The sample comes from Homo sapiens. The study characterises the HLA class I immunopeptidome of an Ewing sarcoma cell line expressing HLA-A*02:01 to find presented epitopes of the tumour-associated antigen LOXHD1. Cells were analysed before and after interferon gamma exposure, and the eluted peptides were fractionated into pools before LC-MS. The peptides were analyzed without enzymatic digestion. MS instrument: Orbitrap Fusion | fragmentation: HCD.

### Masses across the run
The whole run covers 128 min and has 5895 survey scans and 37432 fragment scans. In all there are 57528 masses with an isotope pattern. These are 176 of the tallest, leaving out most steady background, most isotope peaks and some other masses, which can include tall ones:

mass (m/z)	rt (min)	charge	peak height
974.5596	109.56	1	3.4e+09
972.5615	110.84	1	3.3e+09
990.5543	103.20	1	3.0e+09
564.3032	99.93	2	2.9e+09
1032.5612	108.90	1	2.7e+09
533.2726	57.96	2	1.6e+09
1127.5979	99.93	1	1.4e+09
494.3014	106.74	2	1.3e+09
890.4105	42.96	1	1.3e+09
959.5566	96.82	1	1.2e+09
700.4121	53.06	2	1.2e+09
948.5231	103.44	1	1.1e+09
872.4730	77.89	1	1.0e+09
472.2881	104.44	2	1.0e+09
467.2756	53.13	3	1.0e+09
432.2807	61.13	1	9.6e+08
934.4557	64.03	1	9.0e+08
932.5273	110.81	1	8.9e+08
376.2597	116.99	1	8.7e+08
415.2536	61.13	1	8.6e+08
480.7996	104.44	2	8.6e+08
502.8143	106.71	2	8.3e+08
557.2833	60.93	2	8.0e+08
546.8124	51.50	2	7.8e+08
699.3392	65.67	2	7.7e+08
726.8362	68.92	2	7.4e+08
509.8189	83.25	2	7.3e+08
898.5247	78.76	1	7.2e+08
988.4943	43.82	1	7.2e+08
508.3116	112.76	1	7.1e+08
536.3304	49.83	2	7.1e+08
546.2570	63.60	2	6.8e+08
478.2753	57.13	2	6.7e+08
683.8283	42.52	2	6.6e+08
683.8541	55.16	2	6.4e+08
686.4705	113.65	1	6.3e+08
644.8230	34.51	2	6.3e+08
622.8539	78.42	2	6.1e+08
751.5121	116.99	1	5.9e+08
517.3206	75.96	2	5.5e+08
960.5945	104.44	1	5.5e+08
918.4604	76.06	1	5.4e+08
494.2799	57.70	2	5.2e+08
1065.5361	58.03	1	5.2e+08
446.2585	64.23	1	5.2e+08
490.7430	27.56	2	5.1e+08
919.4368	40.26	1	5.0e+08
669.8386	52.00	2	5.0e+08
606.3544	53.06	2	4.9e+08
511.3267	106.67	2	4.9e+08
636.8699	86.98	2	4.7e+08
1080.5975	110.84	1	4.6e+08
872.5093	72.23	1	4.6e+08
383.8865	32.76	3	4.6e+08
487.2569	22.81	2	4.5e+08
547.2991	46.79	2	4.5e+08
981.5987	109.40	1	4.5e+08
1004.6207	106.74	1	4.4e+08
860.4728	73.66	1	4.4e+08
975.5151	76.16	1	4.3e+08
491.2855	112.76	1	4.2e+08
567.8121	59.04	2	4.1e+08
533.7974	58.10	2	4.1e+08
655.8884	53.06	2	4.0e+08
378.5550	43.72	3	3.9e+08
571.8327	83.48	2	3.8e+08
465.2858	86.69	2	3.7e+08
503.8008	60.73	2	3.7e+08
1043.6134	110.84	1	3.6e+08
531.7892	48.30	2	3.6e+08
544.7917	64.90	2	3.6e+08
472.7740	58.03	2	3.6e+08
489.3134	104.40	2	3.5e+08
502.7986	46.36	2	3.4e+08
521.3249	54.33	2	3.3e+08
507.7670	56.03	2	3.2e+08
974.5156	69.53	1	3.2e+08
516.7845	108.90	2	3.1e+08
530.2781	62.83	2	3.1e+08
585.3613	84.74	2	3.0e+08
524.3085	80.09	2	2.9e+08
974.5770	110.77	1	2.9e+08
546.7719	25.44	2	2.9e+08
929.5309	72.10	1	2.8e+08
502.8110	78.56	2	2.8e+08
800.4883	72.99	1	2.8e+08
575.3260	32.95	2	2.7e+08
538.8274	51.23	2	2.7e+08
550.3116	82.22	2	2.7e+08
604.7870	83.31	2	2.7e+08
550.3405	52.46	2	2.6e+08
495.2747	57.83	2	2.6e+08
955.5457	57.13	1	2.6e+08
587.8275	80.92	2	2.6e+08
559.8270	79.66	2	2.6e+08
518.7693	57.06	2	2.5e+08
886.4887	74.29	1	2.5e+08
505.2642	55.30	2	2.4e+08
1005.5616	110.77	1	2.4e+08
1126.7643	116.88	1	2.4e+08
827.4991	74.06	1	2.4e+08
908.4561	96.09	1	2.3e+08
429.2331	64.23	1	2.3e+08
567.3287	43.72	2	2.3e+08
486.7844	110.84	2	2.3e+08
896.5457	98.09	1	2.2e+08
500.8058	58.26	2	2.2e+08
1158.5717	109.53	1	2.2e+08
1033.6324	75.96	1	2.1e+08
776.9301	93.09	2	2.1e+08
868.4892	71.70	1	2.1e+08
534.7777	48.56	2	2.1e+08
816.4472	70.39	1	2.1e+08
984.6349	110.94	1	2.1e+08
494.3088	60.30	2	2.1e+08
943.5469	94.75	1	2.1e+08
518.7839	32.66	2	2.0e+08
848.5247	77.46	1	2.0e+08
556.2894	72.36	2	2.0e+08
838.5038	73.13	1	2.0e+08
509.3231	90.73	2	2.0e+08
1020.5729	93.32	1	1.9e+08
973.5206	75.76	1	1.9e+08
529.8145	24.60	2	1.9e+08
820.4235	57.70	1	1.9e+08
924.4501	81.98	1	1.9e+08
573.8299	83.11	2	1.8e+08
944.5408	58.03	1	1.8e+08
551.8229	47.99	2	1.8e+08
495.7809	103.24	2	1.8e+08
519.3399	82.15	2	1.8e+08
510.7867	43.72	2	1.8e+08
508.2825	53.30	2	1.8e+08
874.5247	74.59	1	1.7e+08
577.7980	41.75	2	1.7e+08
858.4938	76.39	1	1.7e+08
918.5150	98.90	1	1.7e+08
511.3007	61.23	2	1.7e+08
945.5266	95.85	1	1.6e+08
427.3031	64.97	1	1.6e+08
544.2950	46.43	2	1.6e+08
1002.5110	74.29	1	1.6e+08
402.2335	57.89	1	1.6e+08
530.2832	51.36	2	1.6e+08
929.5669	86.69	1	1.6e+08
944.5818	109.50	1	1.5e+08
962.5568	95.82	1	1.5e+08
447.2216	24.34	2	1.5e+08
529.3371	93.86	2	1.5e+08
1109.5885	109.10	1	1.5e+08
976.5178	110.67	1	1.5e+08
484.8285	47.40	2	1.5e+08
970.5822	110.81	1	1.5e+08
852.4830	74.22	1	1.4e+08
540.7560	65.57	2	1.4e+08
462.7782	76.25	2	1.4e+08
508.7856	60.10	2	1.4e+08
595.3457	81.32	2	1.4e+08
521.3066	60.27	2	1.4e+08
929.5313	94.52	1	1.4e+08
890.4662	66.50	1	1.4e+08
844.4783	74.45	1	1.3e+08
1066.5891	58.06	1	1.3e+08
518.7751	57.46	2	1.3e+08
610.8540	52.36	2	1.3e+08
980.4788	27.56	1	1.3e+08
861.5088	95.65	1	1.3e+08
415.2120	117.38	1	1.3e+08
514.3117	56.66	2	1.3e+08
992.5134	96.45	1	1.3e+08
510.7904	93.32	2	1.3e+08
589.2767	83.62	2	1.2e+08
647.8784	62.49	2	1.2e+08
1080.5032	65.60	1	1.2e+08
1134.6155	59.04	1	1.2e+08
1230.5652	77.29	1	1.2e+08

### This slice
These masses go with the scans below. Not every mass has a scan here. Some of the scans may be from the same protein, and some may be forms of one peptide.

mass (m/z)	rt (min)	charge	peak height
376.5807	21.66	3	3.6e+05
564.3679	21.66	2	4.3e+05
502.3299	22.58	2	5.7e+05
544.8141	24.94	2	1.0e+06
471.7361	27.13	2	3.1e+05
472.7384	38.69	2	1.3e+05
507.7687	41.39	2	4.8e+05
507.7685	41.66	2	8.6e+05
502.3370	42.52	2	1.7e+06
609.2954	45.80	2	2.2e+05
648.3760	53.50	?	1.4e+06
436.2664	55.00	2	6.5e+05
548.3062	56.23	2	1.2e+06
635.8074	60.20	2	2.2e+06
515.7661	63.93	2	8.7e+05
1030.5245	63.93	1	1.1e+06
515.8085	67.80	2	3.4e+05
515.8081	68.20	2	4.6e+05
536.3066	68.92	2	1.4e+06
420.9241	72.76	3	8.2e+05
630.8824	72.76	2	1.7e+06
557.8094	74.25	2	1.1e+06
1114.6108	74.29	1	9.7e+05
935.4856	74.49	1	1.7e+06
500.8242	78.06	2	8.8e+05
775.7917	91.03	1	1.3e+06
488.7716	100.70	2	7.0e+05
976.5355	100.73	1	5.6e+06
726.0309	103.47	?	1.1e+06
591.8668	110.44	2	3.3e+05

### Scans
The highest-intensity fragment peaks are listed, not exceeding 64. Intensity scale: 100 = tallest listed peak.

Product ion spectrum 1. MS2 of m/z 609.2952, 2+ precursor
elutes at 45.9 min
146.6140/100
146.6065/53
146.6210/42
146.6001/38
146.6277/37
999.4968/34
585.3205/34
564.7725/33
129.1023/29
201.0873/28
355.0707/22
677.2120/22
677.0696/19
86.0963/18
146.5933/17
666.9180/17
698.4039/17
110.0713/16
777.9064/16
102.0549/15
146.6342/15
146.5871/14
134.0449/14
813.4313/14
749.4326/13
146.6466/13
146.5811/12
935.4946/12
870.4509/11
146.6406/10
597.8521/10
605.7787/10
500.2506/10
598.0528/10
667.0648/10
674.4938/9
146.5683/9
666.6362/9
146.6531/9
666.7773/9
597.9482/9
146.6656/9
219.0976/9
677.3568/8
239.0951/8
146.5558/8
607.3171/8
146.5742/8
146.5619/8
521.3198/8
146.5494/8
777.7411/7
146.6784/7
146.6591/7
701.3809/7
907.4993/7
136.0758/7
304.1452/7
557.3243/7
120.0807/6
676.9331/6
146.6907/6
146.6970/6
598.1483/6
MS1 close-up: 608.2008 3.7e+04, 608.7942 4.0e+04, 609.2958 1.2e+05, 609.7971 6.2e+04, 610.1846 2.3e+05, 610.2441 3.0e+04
Peak assignments: 219.0976 -> y2, 304.1452 -> b2, 585.3205 -> b5, 698.4039 -> b6, 813.4313 -> b7, 870.4509 -> b8, 999.4968 -> b9, 500.2506 -> b9^2, 564.7725 -> b10^2, 201.0873 -> y2-18, 521.3198 -> b5-64, 749.4326 -> b7-64, 935.4946 -> b9-64, 557.3243 -> a5, 86.0963 -> imm L/I, 102.0549 -> imm E
Peptide matches: {"RM[Oxidation]PAILDGEEA": "95%"}
From: Abasic site processing protein HMCES (HMCES, Q96FZ2)

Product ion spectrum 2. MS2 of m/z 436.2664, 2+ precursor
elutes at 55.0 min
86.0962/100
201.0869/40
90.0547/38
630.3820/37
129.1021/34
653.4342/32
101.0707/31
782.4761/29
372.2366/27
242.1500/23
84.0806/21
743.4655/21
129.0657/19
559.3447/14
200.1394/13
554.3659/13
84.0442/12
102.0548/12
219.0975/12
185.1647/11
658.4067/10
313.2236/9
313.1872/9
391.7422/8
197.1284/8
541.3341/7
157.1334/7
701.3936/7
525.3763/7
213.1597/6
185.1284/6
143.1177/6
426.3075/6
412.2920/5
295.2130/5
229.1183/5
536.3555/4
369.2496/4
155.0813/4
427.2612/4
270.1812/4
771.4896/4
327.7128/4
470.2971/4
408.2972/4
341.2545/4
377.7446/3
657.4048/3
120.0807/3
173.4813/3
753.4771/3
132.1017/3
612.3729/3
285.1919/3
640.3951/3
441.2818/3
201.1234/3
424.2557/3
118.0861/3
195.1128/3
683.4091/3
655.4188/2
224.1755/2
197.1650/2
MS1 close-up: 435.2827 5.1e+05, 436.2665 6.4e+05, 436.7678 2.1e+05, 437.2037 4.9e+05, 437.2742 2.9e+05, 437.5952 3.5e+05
Peak assignments: 90.0547 -> y1, 219.0975 -> y2, 559.3447 -> y5, 630.3820 -> y6, 743.4655 -> y7, 372.2366 -> y7^2, 129.0657 -> b2, 242.1500 -> b3, 313.1872 -> b4, 441.2818 -> b5, 554.3659 -> b6, 653.4342 -> b7, 782.4761 -> b8, 391.7422 -> b8^2, 201.0869 -> y2-18, 541.3341 -> y5-18, 612.3729 -> y6-18, 424.2557 -> b5-17, 536.3555 -> b6-18, 101.0707 -> a2, 285.1919 -> a4, 427.2612 -> precursor-18^2, 157.1334 -> internal-AL-28, 185.1284 -> internal-AL, 185.1647 -> internal-LV-28, 200.1394 -> internal-AK, 201.1234 -> internal-VE-28, 213.1597 -> internal-LV, 229.1183 -> internal-VE, 313.2236 -> internal-LAK, 341.2545 -> internal-KLV, 412.2920 -> internal-AKLV, 426.3075 -> internal-LAKL, 470.2971 -> internal-KLVE, 84.0442 -> imm E-18, 84.0806 -> imm K-17, 86.0962 -> imm L/I, 102.0548 -> imm E
Peptide matches: {"GALAKLVEA": "95%"}
From: Large ribosomal subunit protein eL8 (RPL7A, P62424)

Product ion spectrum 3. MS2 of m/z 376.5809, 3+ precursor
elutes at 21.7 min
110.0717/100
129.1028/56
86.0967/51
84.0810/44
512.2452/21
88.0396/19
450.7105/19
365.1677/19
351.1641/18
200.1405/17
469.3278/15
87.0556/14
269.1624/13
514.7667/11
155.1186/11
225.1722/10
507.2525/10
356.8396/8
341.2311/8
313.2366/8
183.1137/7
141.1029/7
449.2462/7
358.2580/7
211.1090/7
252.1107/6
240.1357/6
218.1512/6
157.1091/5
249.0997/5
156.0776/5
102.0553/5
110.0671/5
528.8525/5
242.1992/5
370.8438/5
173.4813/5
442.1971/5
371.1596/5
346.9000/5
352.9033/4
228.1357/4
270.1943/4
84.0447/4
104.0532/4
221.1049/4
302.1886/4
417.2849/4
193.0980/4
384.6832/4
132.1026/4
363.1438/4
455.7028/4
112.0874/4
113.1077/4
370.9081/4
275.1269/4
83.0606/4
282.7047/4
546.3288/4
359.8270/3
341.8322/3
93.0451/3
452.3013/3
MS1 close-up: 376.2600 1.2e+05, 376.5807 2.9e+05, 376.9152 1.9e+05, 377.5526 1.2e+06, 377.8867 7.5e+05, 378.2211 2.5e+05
Peak assignments: 218.1512 -> y2, 417.2849 -> y4, 546.3288 -> y5, 270.1943 -> b2, 341.2311 -> b3, 469.3278 -> b4, 200.1405 -> y2-18, 452.3013 -> b4-17, 282.7047 -> b5-18^2, 242.1992 -> a2, 313.2366 -> a3, 370.9081 -> precursor-17^3, 84.0447 -> imm E-18, 84.0810 -> imm K-17, 86.0967 -> imm L/I, 102.0553 -> imm E, 112.0874 -> imm R-17
Peptide matches: {"RIAKLEKAKA": "85%", "LRAKLQSLKA": "10%"}
More than one sequence is compatible with the scan.
From: Large ribosomal subunit protein eL8 (RPL7A, P62424)

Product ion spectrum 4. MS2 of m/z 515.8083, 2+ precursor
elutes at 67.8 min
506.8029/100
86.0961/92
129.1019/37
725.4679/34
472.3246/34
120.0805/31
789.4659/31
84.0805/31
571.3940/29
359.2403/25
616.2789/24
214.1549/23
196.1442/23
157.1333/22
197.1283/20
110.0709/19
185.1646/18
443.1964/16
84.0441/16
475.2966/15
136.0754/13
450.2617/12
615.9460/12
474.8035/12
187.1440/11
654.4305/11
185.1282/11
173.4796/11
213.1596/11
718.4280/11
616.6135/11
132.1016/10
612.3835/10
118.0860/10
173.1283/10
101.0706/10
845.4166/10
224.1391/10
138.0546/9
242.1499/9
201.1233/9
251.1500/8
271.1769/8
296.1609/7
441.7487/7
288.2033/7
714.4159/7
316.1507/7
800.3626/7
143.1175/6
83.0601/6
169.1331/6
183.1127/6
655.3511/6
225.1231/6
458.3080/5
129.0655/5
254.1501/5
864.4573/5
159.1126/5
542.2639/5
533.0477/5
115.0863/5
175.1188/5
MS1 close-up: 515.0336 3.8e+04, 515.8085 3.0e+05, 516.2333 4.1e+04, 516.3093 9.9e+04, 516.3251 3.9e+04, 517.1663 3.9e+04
Peak assignments: 132.1016 -> y1, 288.2033 -> y2, 359.2403 -> y3, 472.3246 -> y4, 571.3940 -> y5, 718.4280 -> y6, 789.4659 -> y7, 242.1499 -> b2, 450.2617 -> b8^2, 271.1769 -> y2-17, 654.4305 -> y6-64, 725.4679 -> y7-64, 224.1391 -> b2-18, 225.1231 -> b2-17, 296.1609 -> b3-17, 443.1964 -> b4-17, 542.2639 -> b5-17, 655.3511 -> b6-17, 441.7487 -> b8-17^2, 101.0706 -> a1, 214.1549 -> a2, 506.8029 -> precursor-18^2, 157.1333 -> internal-LA-28, 185.1282 -> internal-LA, 185.1646 -> internal-VI-28, 213.1596 -> internal-VI, 84.0441 -> imm Q-17, 86.0961 -> imm L/I
Peptide matches: {"QLAM[Oxidation]VIARL": "99%"}
From: DmX-like protein 2 (DMXL2, Q8TDJ6)

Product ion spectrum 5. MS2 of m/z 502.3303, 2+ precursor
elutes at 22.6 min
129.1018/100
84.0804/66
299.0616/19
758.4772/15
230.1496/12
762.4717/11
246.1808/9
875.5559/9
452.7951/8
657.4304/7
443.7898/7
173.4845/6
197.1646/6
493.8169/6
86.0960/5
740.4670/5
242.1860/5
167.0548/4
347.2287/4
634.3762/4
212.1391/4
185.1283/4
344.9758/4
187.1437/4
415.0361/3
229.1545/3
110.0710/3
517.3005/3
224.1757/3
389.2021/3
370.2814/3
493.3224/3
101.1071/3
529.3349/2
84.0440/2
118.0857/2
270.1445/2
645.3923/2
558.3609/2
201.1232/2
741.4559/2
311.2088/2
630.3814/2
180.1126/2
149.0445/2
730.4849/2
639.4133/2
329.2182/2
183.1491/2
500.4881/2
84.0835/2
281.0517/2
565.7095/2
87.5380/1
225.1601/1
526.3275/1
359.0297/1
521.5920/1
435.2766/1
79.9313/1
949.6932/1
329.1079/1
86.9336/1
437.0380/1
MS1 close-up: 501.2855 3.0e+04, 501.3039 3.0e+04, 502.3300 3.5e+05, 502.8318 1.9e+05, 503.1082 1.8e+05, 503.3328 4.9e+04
Peak assignments: 118.0857 -> y1, 246.1808 -> y2, 347.2287 -> y3, 634.3762 -> y6, 762.4717 -> y7, 875.5559 -> y8, 242.1860 -> b2, 370.2814 -> b3, 558.3609 -> b5, 657.4304 -> b6, 329.2182 -> b6^2, 758.4772 -> b7, 443.7898 -> b8^2, 229.1545 -> y2-17, 529.3349 -> y5-18, 224.1757 -> b2-18, 225.1601 -> b2-17, 639.4133 -> b6-18, 740.4670 -> b7-18, 741.4559 -> b7-17, 435.2766 -> b8-17^2, 101.1071 -> a1, 730.4849 -> a7, 493.3224 -> precursor-18^2, 493.8169 -> precursor-17^2, 389.2021 -> internal-STVT, 84.0804 -> imm K-17, 86.0960 -> imm L/I
Peptide matches: {"KLKSTVTKV": "99%"}
From: SCY1-like protein 2 (SCYL2, Q6P3W7)

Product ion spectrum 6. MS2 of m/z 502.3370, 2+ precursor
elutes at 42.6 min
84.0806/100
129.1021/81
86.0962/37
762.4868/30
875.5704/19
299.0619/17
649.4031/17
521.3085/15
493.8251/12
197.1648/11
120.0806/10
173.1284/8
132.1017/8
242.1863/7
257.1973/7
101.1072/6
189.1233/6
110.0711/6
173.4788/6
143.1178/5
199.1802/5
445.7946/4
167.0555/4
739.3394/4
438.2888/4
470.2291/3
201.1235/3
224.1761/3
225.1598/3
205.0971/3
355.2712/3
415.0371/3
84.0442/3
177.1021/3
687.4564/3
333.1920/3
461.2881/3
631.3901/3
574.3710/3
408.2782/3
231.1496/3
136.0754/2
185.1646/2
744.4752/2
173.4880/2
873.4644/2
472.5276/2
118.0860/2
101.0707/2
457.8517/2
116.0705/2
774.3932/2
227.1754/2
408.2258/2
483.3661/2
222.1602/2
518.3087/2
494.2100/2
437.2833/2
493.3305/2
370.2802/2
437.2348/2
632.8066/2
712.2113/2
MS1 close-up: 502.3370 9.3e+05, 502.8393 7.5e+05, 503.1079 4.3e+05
Peak assignments: 132.1017 -> y1, 189.1233 -> y2, 521.3085 -> y5, 649.4031 -> y6, 762.4868 -> y7, 875.5704 -> y8, 438.2888 -> y8^2, 242.1863 -> b2, 355.2712 -> b3, 483.3661 -> b4, 408.2782 -> b7^2, 224.1761 -> b2-18, 225.1598 -> b2-17, 101.1072 -> a1, 493.3305 -> precursor-18^2, 493.8251 -> precursor-17^2, 333.1920 -> internal-KGF, 370.2802 -> internal-IKK, 461.2881 -> internal-KKGF, 84.0806 -> imm K-17, 86.0962 -> imm L/I, 120.0806 -> imm F
Peptide matches: {"KLIKKGFGL": "99%"}
From: Hemicentin-1 (HMCN1, Q96RW7)

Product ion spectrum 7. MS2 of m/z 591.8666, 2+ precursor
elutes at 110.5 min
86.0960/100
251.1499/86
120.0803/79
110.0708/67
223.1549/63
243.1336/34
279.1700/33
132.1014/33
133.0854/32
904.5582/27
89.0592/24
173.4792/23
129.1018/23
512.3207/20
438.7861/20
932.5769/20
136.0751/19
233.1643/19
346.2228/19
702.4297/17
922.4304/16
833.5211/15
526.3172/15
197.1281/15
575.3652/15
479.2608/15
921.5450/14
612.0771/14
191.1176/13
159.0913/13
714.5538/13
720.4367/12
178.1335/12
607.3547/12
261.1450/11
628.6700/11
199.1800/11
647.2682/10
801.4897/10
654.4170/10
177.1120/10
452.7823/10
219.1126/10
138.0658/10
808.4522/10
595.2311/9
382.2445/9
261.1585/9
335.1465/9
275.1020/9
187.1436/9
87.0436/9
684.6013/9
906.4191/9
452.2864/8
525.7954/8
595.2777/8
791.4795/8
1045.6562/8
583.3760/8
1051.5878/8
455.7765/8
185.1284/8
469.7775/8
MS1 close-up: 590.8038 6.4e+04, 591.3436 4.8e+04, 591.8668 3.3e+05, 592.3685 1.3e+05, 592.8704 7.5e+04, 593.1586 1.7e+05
Peak assignments: 132.1014 -> y1, 279.1700 -> y2, 932.5769 -> y8, 1045.6562 -> y9, 251.1499 -> b2, 479.2608 -> b4, 607.3547 -> b5, 720.4367 -> b6, 833.5211 -> b7, 904.5582 -> b8, 452.7823 -> b8^2, 526.3172 -> b9^2, 261.1585 -> y2-18, 801.4897 -> y7-18, 346.2228 -> b3-18, 702.4297 -> b6-18, 223.1549 -> a2, 185.1284 -> internal-LA, 191.1176 -> internal-AF-28, 219.1126 -> internal-AF, 86.0960 -> imm L/I, 110.0708 -> imm H, 120.0803 -> imm F
Peptide matches: {"HLLDKLLAFL": "99%"}
From: Chromodomain-helicase-DNA-binding protein 1-like (CHD1L, Q86WJ1)

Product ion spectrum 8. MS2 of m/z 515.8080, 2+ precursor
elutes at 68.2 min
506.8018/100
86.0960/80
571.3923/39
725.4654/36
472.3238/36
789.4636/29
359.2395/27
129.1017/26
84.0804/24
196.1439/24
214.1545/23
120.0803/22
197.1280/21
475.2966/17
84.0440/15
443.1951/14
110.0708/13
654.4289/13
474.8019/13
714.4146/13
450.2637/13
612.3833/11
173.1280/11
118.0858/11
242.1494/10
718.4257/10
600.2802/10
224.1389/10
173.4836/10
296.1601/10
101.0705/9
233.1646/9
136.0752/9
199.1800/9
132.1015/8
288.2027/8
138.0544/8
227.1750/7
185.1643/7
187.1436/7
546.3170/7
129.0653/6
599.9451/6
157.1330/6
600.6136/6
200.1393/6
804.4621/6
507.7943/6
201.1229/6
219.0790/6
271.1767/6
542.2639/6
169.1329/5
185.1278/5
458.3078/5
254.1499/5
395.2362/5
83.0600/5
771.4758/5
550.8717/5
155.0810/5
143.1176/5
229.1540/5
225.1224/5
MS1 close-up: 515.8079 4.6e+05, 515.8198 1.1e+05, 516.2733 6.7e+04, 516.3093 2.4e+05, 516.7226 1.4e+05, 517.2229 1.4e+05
Same precursor as scan 4 and at about the same time. Shared peaks include that scan's b8^2, y1, y2, y3, y4, y5, y6 and y7.
Peak assignments: 132.1015 -> y1, 288.2027 -> y2, 359.2395 -> y3, 472.3238 -> y4, 571.3923 -> y5, 718.4257 -> y6, 789.4636 -> y7, 395.2362 -> y7^2, 242.1494 -> b2, 450.2637 -> b8^2, 271.1767 -> y2-17, 654.4289 -> y6-64, 725.4654 -> y7-64, 224.1389 -> b2-18, 225.1224 -> b2-17, 296.1601 -> b3-17, 443.1951 -> b4-17, 542.2639 -> b5-17, 101.0705 -> a1, 214.1545 -> a2, 506.8018 -> precursor-18^2, 157.1330 -> internal-LA-28, 185.1278 -> internal-LA, 219.0790 -> internal-AM[Oxidation], 84.0440 -> imm Q-17, 86.0960 -> imm L/I
Peptide matches: {"QLAM[Oxidation]VIARL": "99%"}
From: DmX-like protein 2 (DMXL2, Q8TDJ6)

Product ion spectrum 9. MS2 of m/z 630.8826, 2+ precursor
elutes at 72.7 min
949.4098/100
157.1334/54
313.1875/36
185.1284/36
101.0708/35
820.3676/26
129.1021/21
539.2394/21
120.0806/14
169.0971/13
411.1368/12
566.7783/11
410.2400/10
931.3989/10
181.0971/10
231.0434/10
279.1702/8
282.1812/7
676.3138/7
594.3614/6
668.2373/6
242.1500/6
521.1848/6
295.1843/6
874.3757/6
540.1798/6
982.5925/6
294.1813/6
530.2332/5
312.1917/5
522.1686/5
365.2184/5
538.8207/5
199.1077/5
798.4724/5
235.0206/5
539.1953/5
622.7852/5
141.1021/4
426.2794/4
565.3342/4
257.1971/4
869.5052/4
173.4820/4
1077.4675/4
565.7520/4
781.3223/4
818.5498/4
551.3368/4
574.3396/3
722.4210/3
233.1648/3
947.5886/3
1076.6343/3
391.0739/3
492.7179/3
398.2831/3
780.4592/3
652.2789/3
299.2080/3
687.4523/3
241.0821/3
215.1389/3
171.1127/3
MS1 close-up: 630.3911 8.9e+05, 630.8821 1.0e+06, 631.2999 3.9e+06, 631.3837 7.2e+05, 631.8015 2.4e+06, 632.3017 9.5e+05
Peak assignments: 279.1702 -> y2, 818.5498 -> y7, 947.5886 -> y8, 1076.6343 -> y9, 538.8207 -> y9^2, 185.1284 -> b2, 869.5052 -> b8, 982.5925 -> b9, 565.3342 -> b10^2, 157.1334 -> a2, 299.2080 -> internal-GLK, 120.0806 -> imm F
Peptide matches: {"ALEEGLKKIFL": "98%"}
From: Chromodomain-helicase-DNA-binding protein 1-like (CHD1L, Q86WJ1)

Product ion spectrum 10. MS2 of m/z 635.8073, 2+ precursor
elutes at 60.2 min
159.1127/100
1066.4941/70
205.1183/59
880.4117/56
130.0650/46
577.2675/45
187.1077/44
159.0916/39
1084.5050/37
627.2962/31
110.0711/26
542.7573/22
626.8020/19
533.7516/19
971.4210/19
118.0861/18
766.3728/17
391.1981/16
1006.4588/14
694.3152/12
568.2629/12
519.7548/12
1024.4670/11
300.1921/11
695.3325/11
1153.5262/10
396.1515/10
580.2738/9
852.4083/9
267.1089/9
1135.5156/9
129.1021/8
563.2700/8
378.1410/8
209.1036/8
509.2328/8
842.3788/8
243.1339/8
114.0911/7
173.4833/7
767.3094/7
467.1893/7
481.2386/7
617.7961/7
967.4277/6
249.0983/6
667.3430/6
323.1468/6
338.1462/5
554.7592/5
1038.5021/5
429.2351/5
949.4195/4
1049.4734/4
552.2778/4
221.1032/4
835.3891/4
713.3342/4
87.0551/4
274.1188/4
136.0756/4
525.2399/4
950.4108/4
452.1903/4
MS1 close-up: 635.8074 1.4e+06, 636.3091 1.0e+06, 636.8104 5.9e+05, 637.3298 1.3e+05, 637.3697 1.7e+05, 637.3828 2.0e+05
Peak assignments: 118.0861 -> y1, 205.1183 -> y2, 391.1981 -> y3, 713.3342 -> y6, 842.3788 -> y7, 971.4210 -> y8, 1084.5050 -> y9, 542.7573 -> y9^2, 187.1077 -> b2, 300.1921 -> b3, 429.2351 -> b4, 695.3325 -> b6, 766.3728 -> b7, 880.4117 -> b8, 1066.4941 -> b9, 533.7516 -> b9^2, 1153.5262 -> b10, 577.2675 -> b10^2, 1049.4734 -> b9-17, 525.2399 -> b9-17^2, 1135.5156 -> b10-18, 568.2629 -> b10-18^2, 159.1127 -> a2, 667.3430 -> a6, 1038.5021 -> a9, 626.8020 -> precursor-18^2, 627.2962 -> precursor-17^2, 209.1036 -> internal-HA, 243.1339 -> internal-IE, 249.0983 -> internal-EH-18, 267.1089 -> internal-EH, 274.1188 -> internal-WS, 323.1468 -> internal-HAN, 338.1462 -> internal-EHA, 378.1410 -> internal-EEH-18, 396.1515 -> internal-EEH, 452.1903 -> internal-EHAN, 467.1893 -> internal-EEHA, 509.2328 -> internal-IEEH, 87.0551 -> imm N, 110.0711 -> imm H, 159.0916 -> imm W
Peptide matches: {"SVIEEHANWSV": "99%"}
From: Phosphatidylinositol 4,5-bisphosphate 3-kinase catalytic subunit alpha isoform (PIK3CA, P42336)

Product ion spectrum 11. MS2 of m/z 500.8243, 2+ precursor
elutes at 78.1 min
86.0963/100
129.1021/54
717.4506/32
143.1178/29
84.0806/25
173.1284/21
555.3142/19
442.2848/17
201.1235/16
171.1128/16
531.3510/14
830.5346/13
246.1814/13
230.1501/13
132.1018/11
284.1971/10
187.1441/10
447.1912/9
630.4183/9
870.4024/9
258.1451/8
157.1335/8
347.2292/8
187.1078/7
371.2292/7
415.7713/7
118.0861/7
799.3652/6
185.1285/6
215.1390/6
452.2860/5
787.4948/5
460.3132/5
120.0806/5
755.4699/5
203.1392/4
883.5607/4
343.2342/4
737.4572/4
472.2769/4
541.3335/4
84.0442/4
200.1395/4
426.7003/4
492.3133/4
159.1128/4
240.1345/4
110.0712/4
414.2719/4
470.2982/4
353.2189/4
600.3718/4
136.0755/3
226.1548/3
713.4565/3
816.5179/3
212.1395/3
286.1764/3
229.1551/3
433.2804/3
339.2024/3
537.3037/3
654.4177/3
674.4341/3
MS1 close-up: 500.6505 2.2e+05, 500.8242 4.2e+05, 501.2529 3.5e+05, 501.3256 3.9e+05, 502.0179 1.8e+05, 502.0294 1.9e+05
Peak assignments: 118.0861 -> y1, 246.1814 -> y2, 347.2292 -> y3, 460.3132 -> y4, 531.3510 -> y5, 630.4183 -> y6, 717.4506 -> y7, 830.5346 -> y8, 415.7713 -> y8^2, 171.1128 -> b2, 284.1971 -> b3, 371.2292 -> b4, 470.2982 -> b5, 541.3335 -> b6, 654.4177 -> b7, 755.4699 -> b8, 883.5607 -> b9, 442.2848 -> b9^2, 229.1551 -> y2-17, 353.2189 -> b4-18, 452.2860 -> b5-18, 737.4572 -> b8-18, 433.2804 -> b9-18^2, 143.1178 -> a2, 343.2342 -> a4, 492.3133 -> precursor-17^2, 157.1335 -> internal-AL-28, 159.1128 -> internal-SV-28, 185.1285 -> internal-AL, 187.1078 -> internal-SV, 187.1441 -> internal-LT-28, 212.1395 -> internal-TK-18, 215.1390 -> internal-LT, 230.1501 -> internal-TK, 240.1345 -> internal-SVA-18, 258.1451 -> internal-SVA, 286.1764 -> internal-ALT, 414.2719 -> internal-ALTK, 84.0806 -> imm K-17, 86.0963 -> imm L/I
Peptide matches: {"GLISVALTKV": "99%"}
From: Heparan-alpha-glucosaminide N-acetyltransferase (HGSNAT, Q68CP4)
Further peaks fit a co-eluting peptide: SLMDPPGTAL/2 at m/z 501.25, with 132.1018 -> y1, 201.1235 -> b2, 203.1392 -> y2, 447.1912 -> b4, 555.3142 -> y6, 799.3652 -> b8, 870.4024 -> b9

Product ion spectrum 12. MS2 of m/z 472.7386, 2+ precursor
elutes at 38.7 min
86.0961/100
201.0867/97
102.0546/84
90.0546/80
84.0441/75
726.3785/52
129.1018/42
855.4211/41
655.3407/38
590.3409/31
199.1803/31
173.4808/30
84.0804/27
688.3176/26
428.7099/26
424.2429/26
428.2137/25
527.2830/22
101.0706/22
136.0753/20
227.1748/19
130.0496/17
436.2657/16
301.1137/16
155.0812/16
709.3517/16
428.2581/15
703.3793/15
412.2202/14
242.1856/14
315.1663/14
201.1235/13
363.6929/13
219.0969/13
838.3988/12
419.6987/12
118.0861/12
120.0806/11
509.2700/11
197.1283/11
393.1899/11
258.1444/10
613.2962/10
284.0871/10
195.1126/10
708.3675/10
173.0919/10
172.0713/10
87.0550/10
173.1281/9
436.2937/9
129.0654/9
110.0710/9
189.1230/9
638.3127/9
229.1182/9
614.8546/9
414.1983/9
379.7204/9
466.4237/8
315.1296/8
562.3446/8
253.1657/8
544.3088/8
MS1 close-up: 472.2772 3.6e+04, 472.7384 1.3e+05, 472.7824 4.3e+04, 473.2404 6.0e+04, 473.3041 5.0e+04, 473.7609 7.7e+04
Peak assignments: 90.0546 -> y1, 219.0969 -> y2, 227.1748 -> b2, 527.2830 -> b5, 655.3407 -> b6, 726.3785 -> b7, 855.4211 -> b8, 201.0867 -> y2-18, 509.2700 -> b5-18, 638.3127 -> b6-17, 708.3675 -> b7-18, 709.3517 -> b7-17, 838.3988 -> b8-17, 199.1803 -> a2, 301.1137 -> internal-NGE, 315.1296 -> internal-GEQ, 414.1983 -> internal-LNGE, 84.0441 -> imm E-18, 86.0961 -> imm L/I, 87.0550 -> imm N, 101.0706 -> imm Q, 102.0546 -> imm E
Peptide matches: {"LLNGEQAEA": "99%"}
From: Ribonucleoprotein PTB-binding 1 (RAVER1, Q8IY67)

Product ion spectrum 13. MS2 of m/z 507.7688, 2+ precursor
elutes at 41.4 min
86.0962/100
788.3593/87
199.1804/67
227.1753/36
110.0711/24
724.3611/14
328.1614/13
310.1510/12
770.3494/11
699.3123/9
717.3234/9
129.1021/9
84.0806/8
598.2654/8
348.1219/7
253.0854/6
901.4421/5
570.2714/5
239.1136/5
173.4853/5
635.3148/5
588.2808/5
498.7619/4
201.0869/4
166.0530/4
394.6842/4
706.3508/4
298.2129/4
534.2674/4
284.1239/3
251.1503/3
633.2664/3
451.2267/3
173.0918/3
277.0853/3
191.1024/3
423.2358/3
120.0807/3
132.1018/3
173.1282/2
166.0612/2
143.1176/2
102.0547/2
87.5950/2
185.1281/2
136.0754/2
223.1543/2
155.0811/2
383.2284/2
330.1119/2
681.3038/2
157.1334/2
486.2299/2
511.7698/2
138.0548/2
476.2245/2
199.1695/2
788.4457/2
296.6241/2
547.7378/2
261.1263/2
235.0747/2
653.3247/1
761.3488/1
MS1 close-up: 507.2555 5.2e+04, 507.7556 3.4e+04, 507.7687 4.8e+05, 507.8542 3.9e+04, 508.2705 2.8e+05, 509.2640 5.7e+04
Peak assignments: 191.1024 -> y2, 328.1614 -> y3, 588.2808 -> y5, 717.3234 -> y6, 788.3593 -> y7, 394.6842 -> y7^2, 901.4421 -> y8, 451.2267 -> y8^2, 227.1753 -> b2, 298.2129 -> b3, 173.0918 -> y2-18, 310.1510 -> y3-18, 423.2358 -> y4-18, 570.2714 -> y5-18, 653.3247 -> y6-64, 699.3123 -> y6-18, 724.3611 -> y7-64, 770.3494 -> y7-18, 199.1804 -> a2, 498.7619 -> precursor-18^2, 157.1334 -> internal-IA-28, 185.1281 -> internal-IA, 201.0869 -> internal-AE, 223.1543 -> internal-IH-28, 239.1136 -> internal-HT, 251.1503 -> internal-IH, 261.1263 -> internal-M[Oxidation]I, 277.0853 -> internal-EM[Oxidation], 330.1119 -> internal-AEM[Oxidation]-18, 348.1219 -> internal-AEM[Oxidation], 86.0962 -> imm L/I, 102.0547 -> imm E, 110.0711 -> imm H
Peptide matches: {"LIAEM[Oxidation]IHTA": "99%"}
From: All trans-polyprenyl-diphosphate synthase PDSS1 (PDSS1, Q5T2R2)

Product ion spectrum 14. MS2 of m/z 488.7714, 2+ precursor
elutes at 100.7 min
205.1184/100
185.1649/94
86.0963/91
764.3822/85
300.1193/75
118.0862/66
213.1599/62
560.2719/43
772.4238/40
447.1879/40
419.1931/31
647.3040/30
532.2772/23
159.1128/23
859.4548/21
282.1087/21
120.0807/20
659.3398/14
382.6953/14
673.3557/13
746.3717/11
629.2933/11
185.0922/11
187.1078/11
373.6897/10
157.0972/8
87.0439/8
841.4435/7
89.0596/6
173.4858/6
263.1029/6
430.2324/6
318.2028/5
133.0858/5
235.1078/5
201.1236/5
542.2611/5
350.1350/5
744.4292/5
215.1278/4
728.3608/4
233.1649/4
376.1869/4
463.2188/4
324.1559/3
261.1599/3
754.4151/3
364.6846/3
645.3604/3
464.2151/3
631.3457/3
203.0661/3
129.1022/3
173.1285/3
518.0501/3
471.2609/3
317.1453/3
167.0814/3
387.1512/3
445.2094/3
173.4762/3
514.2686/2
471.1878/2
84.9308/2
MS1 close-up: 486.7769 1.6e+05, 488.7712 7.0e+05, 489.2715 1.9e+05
Peak assignments: 118.0862 -> y1, 205.1184 -> y2, 318.2028 -> y3, 764.3822 -> y7, 213.1599 -> b2, 659.3398 -> b6, 772.4238 -> b7, 859.4548 -> b8, 187.1078 -> y2-18, 746.3717 -> y7-18, 754.4151 -> b7-18, 841.4435 -> b8-18, 185.1649 -> a2, 631.3457 -> a6, 744.4292 -> a7, 157.0972 -> internal-PS-28, 167.0814 -> internal-PS-18, 173.1285 -> internal-LS-28, 185.0922 -> internal-PS, 201.1236 -> internal-LS, 203.0661 -> internal-SD, 233.1649 -> internal-FL-28, 235.1078 -> internal-DF-28, 261.1599 -> internal-FL, 263.1029 -> internal-DF, 282.1087 -> internal-PSD-18, 300.1193 -> internal-PSD, 350.1350 -> internal-SDF, 376.1869 -> internal-DFL, 447.1879 -> internal-PSDF, 463.2188 -> internal-SDFL, 560.2719 -> internal-PSDFL, 647.3040 -> internal-PSDFLS, 86.0963 -> imm L/I, 120.0807 -> imm F
Peptide matches: {"LVPSDFLSV": "85%"}
From: Cell cycle and apoptosis regulator protein 2 (CCAR2, Q8N163)

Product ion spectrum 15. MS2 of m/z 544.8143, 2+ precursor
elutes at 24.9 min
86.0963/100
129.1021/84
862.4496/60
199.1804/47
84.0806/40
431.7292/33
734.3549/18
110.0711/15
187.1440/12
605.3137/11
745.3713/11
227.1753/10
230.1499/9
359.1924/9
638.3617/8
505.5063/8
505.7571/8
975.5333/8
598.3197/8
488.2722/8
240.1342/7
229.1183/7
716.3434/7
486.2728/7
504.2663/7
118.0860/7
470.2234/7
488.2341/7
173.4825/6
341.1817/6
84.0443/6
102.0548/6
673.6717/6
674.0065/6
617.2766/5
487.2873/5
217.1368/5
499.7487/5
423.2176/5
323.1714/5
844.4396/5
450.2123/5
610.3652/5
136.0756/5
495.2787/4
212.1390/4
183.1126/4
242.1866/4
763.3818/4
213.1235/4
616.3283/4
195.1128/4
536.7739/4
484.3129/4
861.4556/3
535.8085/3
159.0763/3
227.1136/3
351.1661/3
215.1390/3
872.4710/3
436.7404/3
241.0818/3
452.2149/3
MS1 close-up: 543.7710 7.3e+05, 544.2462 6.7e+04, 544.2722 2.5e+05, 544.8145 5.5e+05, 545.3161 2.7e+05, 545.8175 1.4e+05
Peak assignments: 118.0860 -> y1, 504.2663 -> y4, 605.3137 -> y5, 734.3549 -> y6, 862.4496 -> y7, 431.7292 -> y7^2, 975.5333 -> y8, 488.2722 -> y8^2, 227.1753 -> b2, 484.3129 -> b4, 486.2728 -> b8^2, 229.1183 -> y2-18, 716.3434 -> y6-18, 844.4396 -> y7-18, 423.2176 -> y7-17^2, 199.1804 -> a2, 535.8085 -> precursor-18^2, 212.1390 -> internal-TK-18, 230.1499 -> internal-TK, 242.1866 -> internal-IK, 341.1817 -> internal-KET-18, 359.1924 -> internal-KET, 487.2873 -> internal-KETK, 488.2341 -> internal-ETKE, 84.0443 -> imm E-18, 84.0806 -> imm K-17, 86.0963 -> imm L/I, 102.0548 -> imm E
Peptide matches: {"IIKETKEEV": "99%"}
From: Probable U3 small nucleolar RNA-associated protein 11 (UTP11, Q9Y3A2)

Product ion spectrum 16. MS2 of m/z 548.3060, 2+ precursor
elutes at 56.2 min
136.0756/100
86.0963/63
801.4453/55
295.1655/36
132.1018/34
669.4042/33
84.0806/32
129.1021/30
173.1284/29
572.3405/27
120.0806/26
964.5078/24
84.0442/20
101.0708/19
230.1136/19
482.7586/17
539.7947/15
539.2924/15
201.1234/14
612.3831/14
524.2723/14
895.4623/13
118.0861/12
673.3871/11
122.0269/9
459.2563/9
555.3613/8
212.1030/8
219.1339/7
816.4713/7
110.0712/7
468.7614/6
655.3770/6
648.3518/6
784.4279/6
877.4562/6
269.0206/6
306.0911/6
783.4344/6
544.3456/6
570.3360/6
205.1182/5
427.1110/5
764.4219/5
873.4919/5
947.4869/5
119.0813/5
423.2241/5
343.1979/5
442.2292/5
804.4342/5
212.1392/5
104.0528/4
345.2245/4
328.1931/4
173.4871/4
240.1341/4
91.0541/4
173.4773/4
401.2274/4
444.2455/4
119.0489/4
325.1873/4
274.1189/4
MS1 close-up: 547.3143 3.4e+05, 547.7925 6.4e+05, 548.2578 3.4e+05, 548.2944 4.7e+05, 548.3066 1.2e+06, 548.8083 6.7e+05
Peak assignments: 132.1018 -> y1, 295.1655 -> y2, 423.2241 -> y3, 524.2723 -> y4, 459.2563 -> b4, 572.3405 -> b5, 673.3871 -> b6, 801.4453 -> b7, 401.2274 -> b7^2, 964.5078 -> b8, 482.7586 -> b8^2, 212.1392 -> b2-18, 442.2292 -> b4-17, 655.3770 -> b6-18, 328.1931 -> b6-18^2, 783.4344 -> b7-18, 784.4279 -> b7-17, 947.4869 -> b8-17, 544.3456 -> a5, 539.7947 -> precursor-17^2, 212.1030 -> internal-TQ-18, 230.1136 -> internal-TQ, 325.1873 -> internal-TQI-18, 343.1979 -> internal-TQI, 444.2455 -> internal-TTQI, 84.0442 -> imm Q-17, 84.0806 -> imm K-17, 86.0963 -> imm L/I, 101.0708 -> imm Q, 136.0756 -> imm Y
Peptide matches: {"KTTQITQYL": "50%", "KTTQLTQYL": "50%"}
The I/L forms fit the peaks equally well.
From: ATP-dependent RNA helicase DHX8 (DHX8, Q14562) (or a close relative)

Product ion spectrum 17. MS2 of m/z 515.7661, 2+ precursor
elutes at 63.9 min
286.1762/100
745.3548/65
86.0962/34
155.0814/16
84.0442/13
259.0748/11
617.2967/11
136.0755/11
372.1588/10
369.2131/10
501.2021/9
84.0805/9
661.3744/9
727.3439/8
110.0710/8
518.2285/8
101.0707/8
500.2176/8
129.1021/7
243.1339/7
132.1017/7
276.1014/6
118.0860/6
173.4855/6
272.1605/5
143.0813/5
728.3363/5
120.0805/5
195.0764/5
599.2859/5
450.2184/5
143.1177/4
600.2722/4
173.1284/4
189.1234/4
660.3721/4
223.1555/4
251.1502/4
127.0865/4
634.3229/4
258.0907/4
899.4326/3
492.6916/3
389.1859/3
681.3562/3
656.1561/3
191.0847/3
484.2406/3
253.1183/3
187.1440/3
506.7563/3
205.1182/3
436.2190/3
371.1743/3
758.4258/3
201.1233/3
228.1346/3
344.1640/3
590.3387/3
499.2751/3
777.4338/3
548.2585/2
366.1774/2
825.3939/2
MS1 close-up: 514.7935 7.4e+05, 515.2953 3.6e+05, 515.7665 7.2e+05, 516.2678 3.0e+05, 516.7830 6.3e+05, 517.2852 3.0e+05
Peak assignments: 132.1017 -> y1, 189.1234 -> y2, 286.1762 -> y3, 276.1014 -> b2, 389.1859 -> b3, 518.2285 -> b4, 617.2967 -> b5, 745.3548 -> b6, 899.4326 -> b8, 258.0907 -> b2-18, 259.0748 -> b2-17, 371.1743 -> b3-18, 372.1588 -> b3-17, 500.2176 -> b4-18, 501.2021 -> b4-17, 599.2859 -> b5-18, 600.2722 -> b5-17, 681.3562 -> b6-64, 727.3439 -> b6-18, 101.0707 -> a1, 506.7563 -> precursor-18^2, 127.0865 -> internal-PG-28, 155.0814 -> internal-PG, 228.1346 -> internal-VQ, 243.1339 -> internal-LE, 84.0442 -> imm E-18, 86.0962 -> imm L/I
Peptide matches: {"QM[Oxidation]LEVQPGL": "99%"}
From: Dual specificity protein phosphatase 12 (DUSP12, Q9UNI6)

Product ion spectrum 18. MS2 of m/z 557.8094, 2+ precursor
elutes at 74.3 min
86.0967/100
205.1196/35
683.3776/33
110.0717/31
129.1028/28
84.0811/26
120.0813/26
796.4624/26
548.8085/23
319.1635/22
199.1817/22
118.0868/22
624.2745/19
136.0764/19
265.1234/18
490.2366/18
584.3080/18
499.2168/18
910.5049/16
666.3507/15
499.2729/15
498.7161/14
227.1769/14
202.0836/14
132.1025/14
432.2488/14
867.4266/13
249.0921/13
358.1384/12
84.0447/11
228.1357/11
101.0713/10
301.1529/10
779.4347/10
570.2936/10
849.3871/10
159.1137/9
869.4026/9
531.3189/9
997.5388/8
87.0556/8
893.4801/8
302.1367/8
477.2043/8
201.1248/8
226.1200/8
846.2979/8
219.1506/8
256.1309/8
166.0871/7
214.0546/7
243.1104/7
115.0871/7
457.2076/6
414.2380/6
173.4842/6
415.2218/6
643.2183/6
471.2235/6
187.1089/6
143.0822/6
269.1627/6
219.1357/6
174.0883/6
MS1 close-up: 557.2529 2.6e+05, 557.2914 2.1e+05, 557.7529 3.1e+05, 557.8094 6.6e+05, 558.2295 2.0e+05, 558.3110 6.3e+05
Peak assignments: 118.0868 -> y1, 205.1196 -> y2, 319.1635 -> y3, 432.2488 -> y4, 531.3189 -> y5, 227.1769 -> b2, 584.3080 -> b5, 683.3776 -> b6, 796.4624 -> b7, 910.5049 -> b8, 997.5388 -> b9, 187.1089 -> y2-18, 301.1529 -> y3-18, 302.1367 -> y3-17, 414.2380 -> y4-18, 415.2218 -> y4-17, 666.3507 -> b6-17, 779.4347 -> b7-17, 893.4801 -> b8-17, 199.1817 -> a2, 548.8085 -> precursor-18^2, 174.0883 -> internal-NS-28, 202.0836 -> internal-NS, 228.1357 -> internal-QV, 243.1104 -> internal-NQ, 358.1384 -> internal-DNQ, 457.2076 -> internal-DNQV, 471.2235 -> internal-LDNQ, 84.0447 -> imm Q-17, 86.0967 -> imm L/I, 87.0556 -> imm N, 101.0713 -> imm Q
Peptide matches: {"LLDNQVINSV": "99%"}
From: Polyhomeotic-like protein 3 (PHC3, Q8NDX5)

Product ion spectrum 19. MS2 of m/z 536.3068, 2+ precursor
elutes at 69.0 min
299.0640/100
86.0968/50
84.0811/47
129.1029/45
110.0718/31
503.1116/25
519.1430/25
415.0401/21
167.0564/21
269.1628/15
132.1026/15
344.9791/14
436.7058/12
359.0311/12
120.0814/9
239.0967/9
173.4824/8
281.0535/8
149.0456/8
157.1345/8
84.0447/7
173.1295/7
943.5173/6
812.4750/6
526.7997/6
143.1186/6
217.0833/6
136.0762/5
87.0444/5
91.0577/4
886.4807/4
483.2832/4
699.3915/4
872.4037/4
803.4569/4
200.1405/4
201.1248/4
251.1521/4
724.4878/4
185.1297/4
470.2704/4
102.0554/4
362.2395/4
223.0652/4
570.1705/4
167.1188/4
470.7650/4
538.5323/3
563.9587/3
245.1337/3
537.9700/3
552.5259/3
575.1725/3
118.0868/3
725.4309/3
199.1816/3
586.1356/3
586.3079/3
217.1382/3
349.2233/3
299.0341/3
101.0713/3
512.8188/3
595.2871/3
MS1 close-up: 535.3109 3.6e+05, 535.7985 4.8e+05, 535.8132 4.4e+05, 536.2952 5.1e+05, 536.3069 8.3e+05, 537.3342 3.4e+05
Peak assignments: 132.1026 -> y1, 269.1628 -> y2, 586.3079 -> y5, 699.3915 -> y6, 812.4750 -> y7, 943.5173 -> y8, 803.4569 -> b7, 470.7650 -> b8^2, 251.1521 -> y2-18, 84.0811 -> imm K-17, 86.0968 -> imm L/I, 110.0718 -> imm H
Peptide matches: {"KMLIMSVHL": "99%"}
From: ATP-dependent RNA helicase DHX8 (DHX8, Q14562)

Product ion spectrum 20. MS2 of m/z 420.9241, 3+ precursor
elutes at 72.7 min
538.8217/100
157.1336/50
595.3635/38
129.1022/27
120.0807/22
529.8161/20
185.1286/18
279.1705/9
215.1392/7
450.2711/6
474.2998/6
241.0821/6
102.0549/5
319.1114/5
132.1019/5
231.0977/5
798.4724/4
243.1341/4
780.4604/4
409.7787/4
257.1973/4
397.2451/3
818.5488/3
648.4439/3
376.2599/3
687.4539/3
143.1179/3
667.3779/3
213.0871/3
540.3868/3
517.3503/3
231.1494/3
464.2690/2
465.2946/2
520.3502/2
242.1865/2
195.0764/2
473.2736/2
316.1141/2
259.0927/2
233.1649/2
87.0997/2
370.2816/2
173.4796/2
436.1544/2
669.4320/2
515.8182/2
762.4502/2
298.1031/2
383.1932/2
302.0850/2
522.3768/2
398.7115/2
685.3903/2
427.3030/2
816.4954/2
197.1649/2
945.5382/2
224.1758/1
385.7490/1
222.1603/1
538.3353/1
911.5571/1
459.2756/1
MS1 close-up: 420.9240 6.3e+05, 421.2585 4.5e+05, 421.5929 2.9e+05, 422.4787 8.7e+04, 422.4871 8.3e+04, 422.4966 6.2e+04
Same neutral mass as scan 9, in a different charge state and at about the same time. Shared peaks include scan 9's b2, y2, y7 and y9^2.
Peak assignments: 132.1019 -> y1, 279.1705 -> y2, 520.3502 -> y4, 648.4439 -> y5, 818.5488 -> y7, 409.7787 -> y7^2, 474.2998 -> y8^2, 538.8217 -> y9^2, 595.3635 -> y10^2, 397.2451 -> y10^3, 185.1286 -> b2, 465.2946 -> y8-18^2, 529.8161 -> y9-18^2, 157.1336 -> a2, 215.1392 -> internal-LE-28, 231.0977 -> internal-EE-28, 241.0821 -> internal-EE-18, 242.1865 -> internal-LK, 243.1341 -> internal-LE, 257.1973 -> internal-KK, 259.0927 -> internal-EE, 298.1031 -> internal-EEG-18, 316.1141 -> internal-EEG, 370.2816 -> internal-LKK, 427.3030 -> internal-GLKK, 517.3503 -> internal-KKIF, 102.0549 -> imm E, 120.0807 -> imm F
Peptide matches: {"ALEEGLKKIFL": "99%"}
From: Chromodomain-helicase-DNA-binding protein 1-like (CHD1L, Q86WJ1)

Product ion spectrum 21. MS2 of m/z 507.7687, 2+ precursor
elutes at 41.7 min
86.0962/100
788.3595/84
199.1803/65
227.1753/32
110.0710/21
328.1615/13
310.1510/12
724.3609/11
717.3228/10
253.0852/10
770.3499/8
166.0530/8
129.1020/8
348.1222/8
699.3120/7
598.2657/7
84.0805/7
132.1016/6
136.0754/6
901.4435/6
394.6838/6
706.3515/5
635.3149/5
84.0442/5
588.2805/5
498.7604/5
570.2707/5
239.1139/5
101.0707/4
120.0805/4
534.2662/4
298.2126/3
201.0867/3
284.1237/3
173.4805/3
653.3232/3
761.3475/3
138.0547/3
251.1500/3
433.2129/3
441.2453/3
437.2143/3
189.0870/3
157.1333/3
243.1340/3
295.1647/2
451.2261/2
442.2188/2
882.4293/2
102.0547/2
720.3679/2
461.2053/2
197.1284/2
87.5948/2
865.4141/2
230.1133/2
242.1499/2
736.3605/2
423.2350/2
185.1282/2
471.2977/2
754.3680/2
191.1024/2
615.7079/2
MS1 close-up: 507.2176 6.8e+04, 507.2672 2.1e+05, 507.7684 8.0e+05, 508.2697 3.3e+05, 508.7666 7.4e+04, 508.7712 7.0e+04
The same precursor as scan 13 and at about the same time. Shared peaks include scan 13's y2, y3, y5, y6, y7, y7^2, y8 and y8^2.
Peak assignments: 191.1024 -> y2, 328.1615 -> y3, 441.2453 -> y4, 588.2805 -> y5, 717.3228 -> y6, 788.3595 -> y7, 394.6838 -> y7^2, 901.4435 -> y8, 451.2261 -> y8^2, 227.1753 -> b2, 298.2126 -> b3, 310.1510 -> y3-18, 423.2350 -> y4-18, 570.2707 -> y5-18, 653.3232 -> y6-64, 699.3120 -> y6-18, 724.3609 -> y7-64, 770.3499 -> y7-18, 442.2188 -> y8-18^2, 199.1803 -> a2, 498.7604 -> precursor-18^2, 157.1333 -> internal-IA-28, 185.1282 -> internal-IA, 201.0867 -> internal-AE, 239.1139 -> internal-HT, 251.1500 -> internal-IH, 348.1222 -> internal-AEM[Oxidation], 461.2053 -> internal-IAEM[Oxidation], 84.0442 -> imm E-18, 86.0962 -> imm L/I, 102.0547 -> imm E, 110.0710 -> imm H
Peptide matches: {"LIAEM[Oxidation]IHTA": "99%"}
From: All trans-polyprenyl-diphosphate synthase PDSS1 (PDSS1, Q5T2R2)

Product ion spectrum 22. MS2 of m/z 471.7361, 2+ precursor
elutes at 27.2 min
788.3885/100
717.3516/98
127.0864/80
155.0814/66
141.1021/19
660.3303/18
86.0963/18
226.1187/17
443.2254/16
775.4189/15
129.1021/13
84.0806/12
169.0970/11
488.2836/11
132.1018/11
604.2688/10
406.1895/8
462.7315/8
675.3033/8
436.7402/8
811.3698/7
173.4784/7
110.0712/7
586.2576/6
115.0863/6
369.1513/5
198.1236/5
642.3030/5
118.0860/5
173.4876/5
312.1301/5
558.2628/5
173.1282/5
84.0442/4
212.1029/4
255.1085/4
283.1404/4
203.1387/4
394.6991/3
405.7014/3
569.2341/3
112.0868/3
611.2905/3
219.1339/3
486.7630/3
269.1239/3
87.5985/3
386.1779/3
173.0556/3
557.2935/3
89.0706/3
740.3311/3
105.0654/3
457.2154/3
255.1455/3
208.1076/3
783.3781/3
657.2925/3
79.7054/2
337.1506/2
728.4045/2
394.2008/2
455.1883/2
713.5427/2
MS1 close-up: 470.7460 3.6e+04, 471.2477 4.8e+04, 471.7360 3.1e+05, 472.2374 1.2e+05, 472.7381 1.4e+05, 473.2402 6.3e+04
Peak assignments: 132.1018 -> y1, 203.1387 -> y2, 488.2836 -> y4, 660.3303 -> y6, 717.3516 -> y7, 788.3885 -> y8, 394.6991 -> y8^2, 443.2254 -> y9^2, 155.0814 -> b2, 226.1187 -> b3, 283.1404 -> b4, 455.1883 -> b6, 611.2905 -> b7, 740.3311 -> b8, 811.3698 -> b9, 406.1895 -> b9^2, 208.1076 -> b3-18, 127.0864 -> a2, 198.1236 -> a3, 255.1455 -> a4, 783.3781 -> a9, 462.7315 -> precursor-18^2, 141.1021 -> internal-PA-28, 169.0970 -> internal-PA, 173.0556 -> internal-GD, 386.1779 -> internal-GGDR, 84.0442 -> imm E-18, 86.0963 -> imm L/I, 112.0868 -> imm R-17
Peptide matches: {"GPAGGDREAL": "99%"}
From: Ribonucleoprotein PTB-binding 1 (RAVER1, Q8IY67)

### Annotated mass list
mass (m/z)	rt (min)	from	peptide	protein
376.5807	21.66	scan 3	RIAKLEKAKA	RPL7A
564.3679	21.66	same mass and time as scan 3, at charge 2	RIAKLEKAKA	RPL7A
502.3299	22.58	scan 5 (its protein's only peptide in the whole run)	KLKSTVTKV	SCYL2 (rests on one peptide)
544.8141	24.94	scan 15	IIKETKEEV	UTP11
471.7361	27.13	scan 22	GPAGGDREAL	RAVER1
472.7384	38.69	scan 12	LLNGEQAEA	RAVER1
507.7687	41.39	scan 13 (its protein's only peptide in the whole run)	LIAEM[Oxidation]IHTA	PDSS1 (rests on one peptide)
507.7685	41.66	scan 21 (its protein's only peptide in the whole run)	LIAEM[Oxidation]IHTA	PDSS1 (rests on one peptide)
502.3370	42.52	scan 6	KLIKKGFGL	HMCN1
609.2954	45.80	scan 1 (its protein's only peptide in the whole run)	RM[Oxidation]PAILDGEEA	HMCES (rests on one peptide)
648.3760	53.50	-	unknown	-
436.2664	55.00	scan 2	GALAKLVEA	RPL7A
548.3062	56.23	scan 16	KTTQITQYL (I or L uncertain)	DHX8 (or a close relative)
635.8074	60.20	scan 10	SVIEEHANWSV	PIK3CA
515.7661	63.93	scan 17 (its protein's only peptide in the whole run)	QM[Oxidation]LEVQPGL	DUSP12 (rests on one peptide)
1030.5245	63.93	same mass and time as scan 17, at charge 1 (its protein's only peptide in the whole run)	QM[Oxidation]LEVQPGL	DUSP12 (rests on one peptide)
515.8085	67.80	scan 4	QLAM[Oxidation]VIARL	DMXL2
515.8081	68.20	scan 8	QLAM[Oxidation]VIARL	DMXL2
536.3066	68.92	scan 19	KMLIMSVHL	DHX8
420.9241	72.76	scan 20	ALEEGLKKIFL	CHD1L
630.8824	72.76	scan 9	ALEEGLKKIFL	CHD1L
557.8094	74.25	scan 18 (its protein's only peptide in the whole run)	LLDNQVINSV	PHC3 (rests on one peptide)
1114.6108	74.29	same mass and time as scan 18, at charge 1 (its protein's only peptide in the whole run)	LLDNQVINSV	PHC3 (rests on one peptide)
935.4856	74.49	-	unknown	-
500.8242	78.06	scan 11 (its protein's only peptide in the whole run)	GLISVALTKV	HGSNAT (rests on one peptide)
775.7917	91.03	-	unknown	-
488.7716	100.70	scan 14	LVPSDFLSV	CCAR2
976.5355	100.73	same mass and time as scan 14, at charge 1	LVPSDFLSV	CCAR2
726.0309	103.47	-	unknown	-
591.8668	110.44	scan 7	HLLDKLLAFL	CHD1L

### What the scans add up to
- Scans 2 and 3: 2 peptides of Large ribosomal subunit protein eL8 (RPL7A, P62424). These scans cover residues 213-221 and 249-258 of its 266 residues.
- Scans 7, 9 and 20: 2 peptides of Chromodomain-helicase-DNA-binding protein 1-like (CHD1L, Q86WJ1). These scans cover residues 350-359 and 819-829 of its 897 residues.
- Scans 12 and 22: 2 peptides of Ribonucleoprotein PTB-binding 1 (RAVER1, Q8IY67). These scans cover residues 100-108 and 444-453 of its 606 residues.
- Scans 16 and 19: 2 peptides of ATP-dependent RNA helicase DHX8 (DHX8, Q14562). These scans cover residues 594-602 and 991-999 of its 1220 residues. 1 of the peptides could also come from a close relative.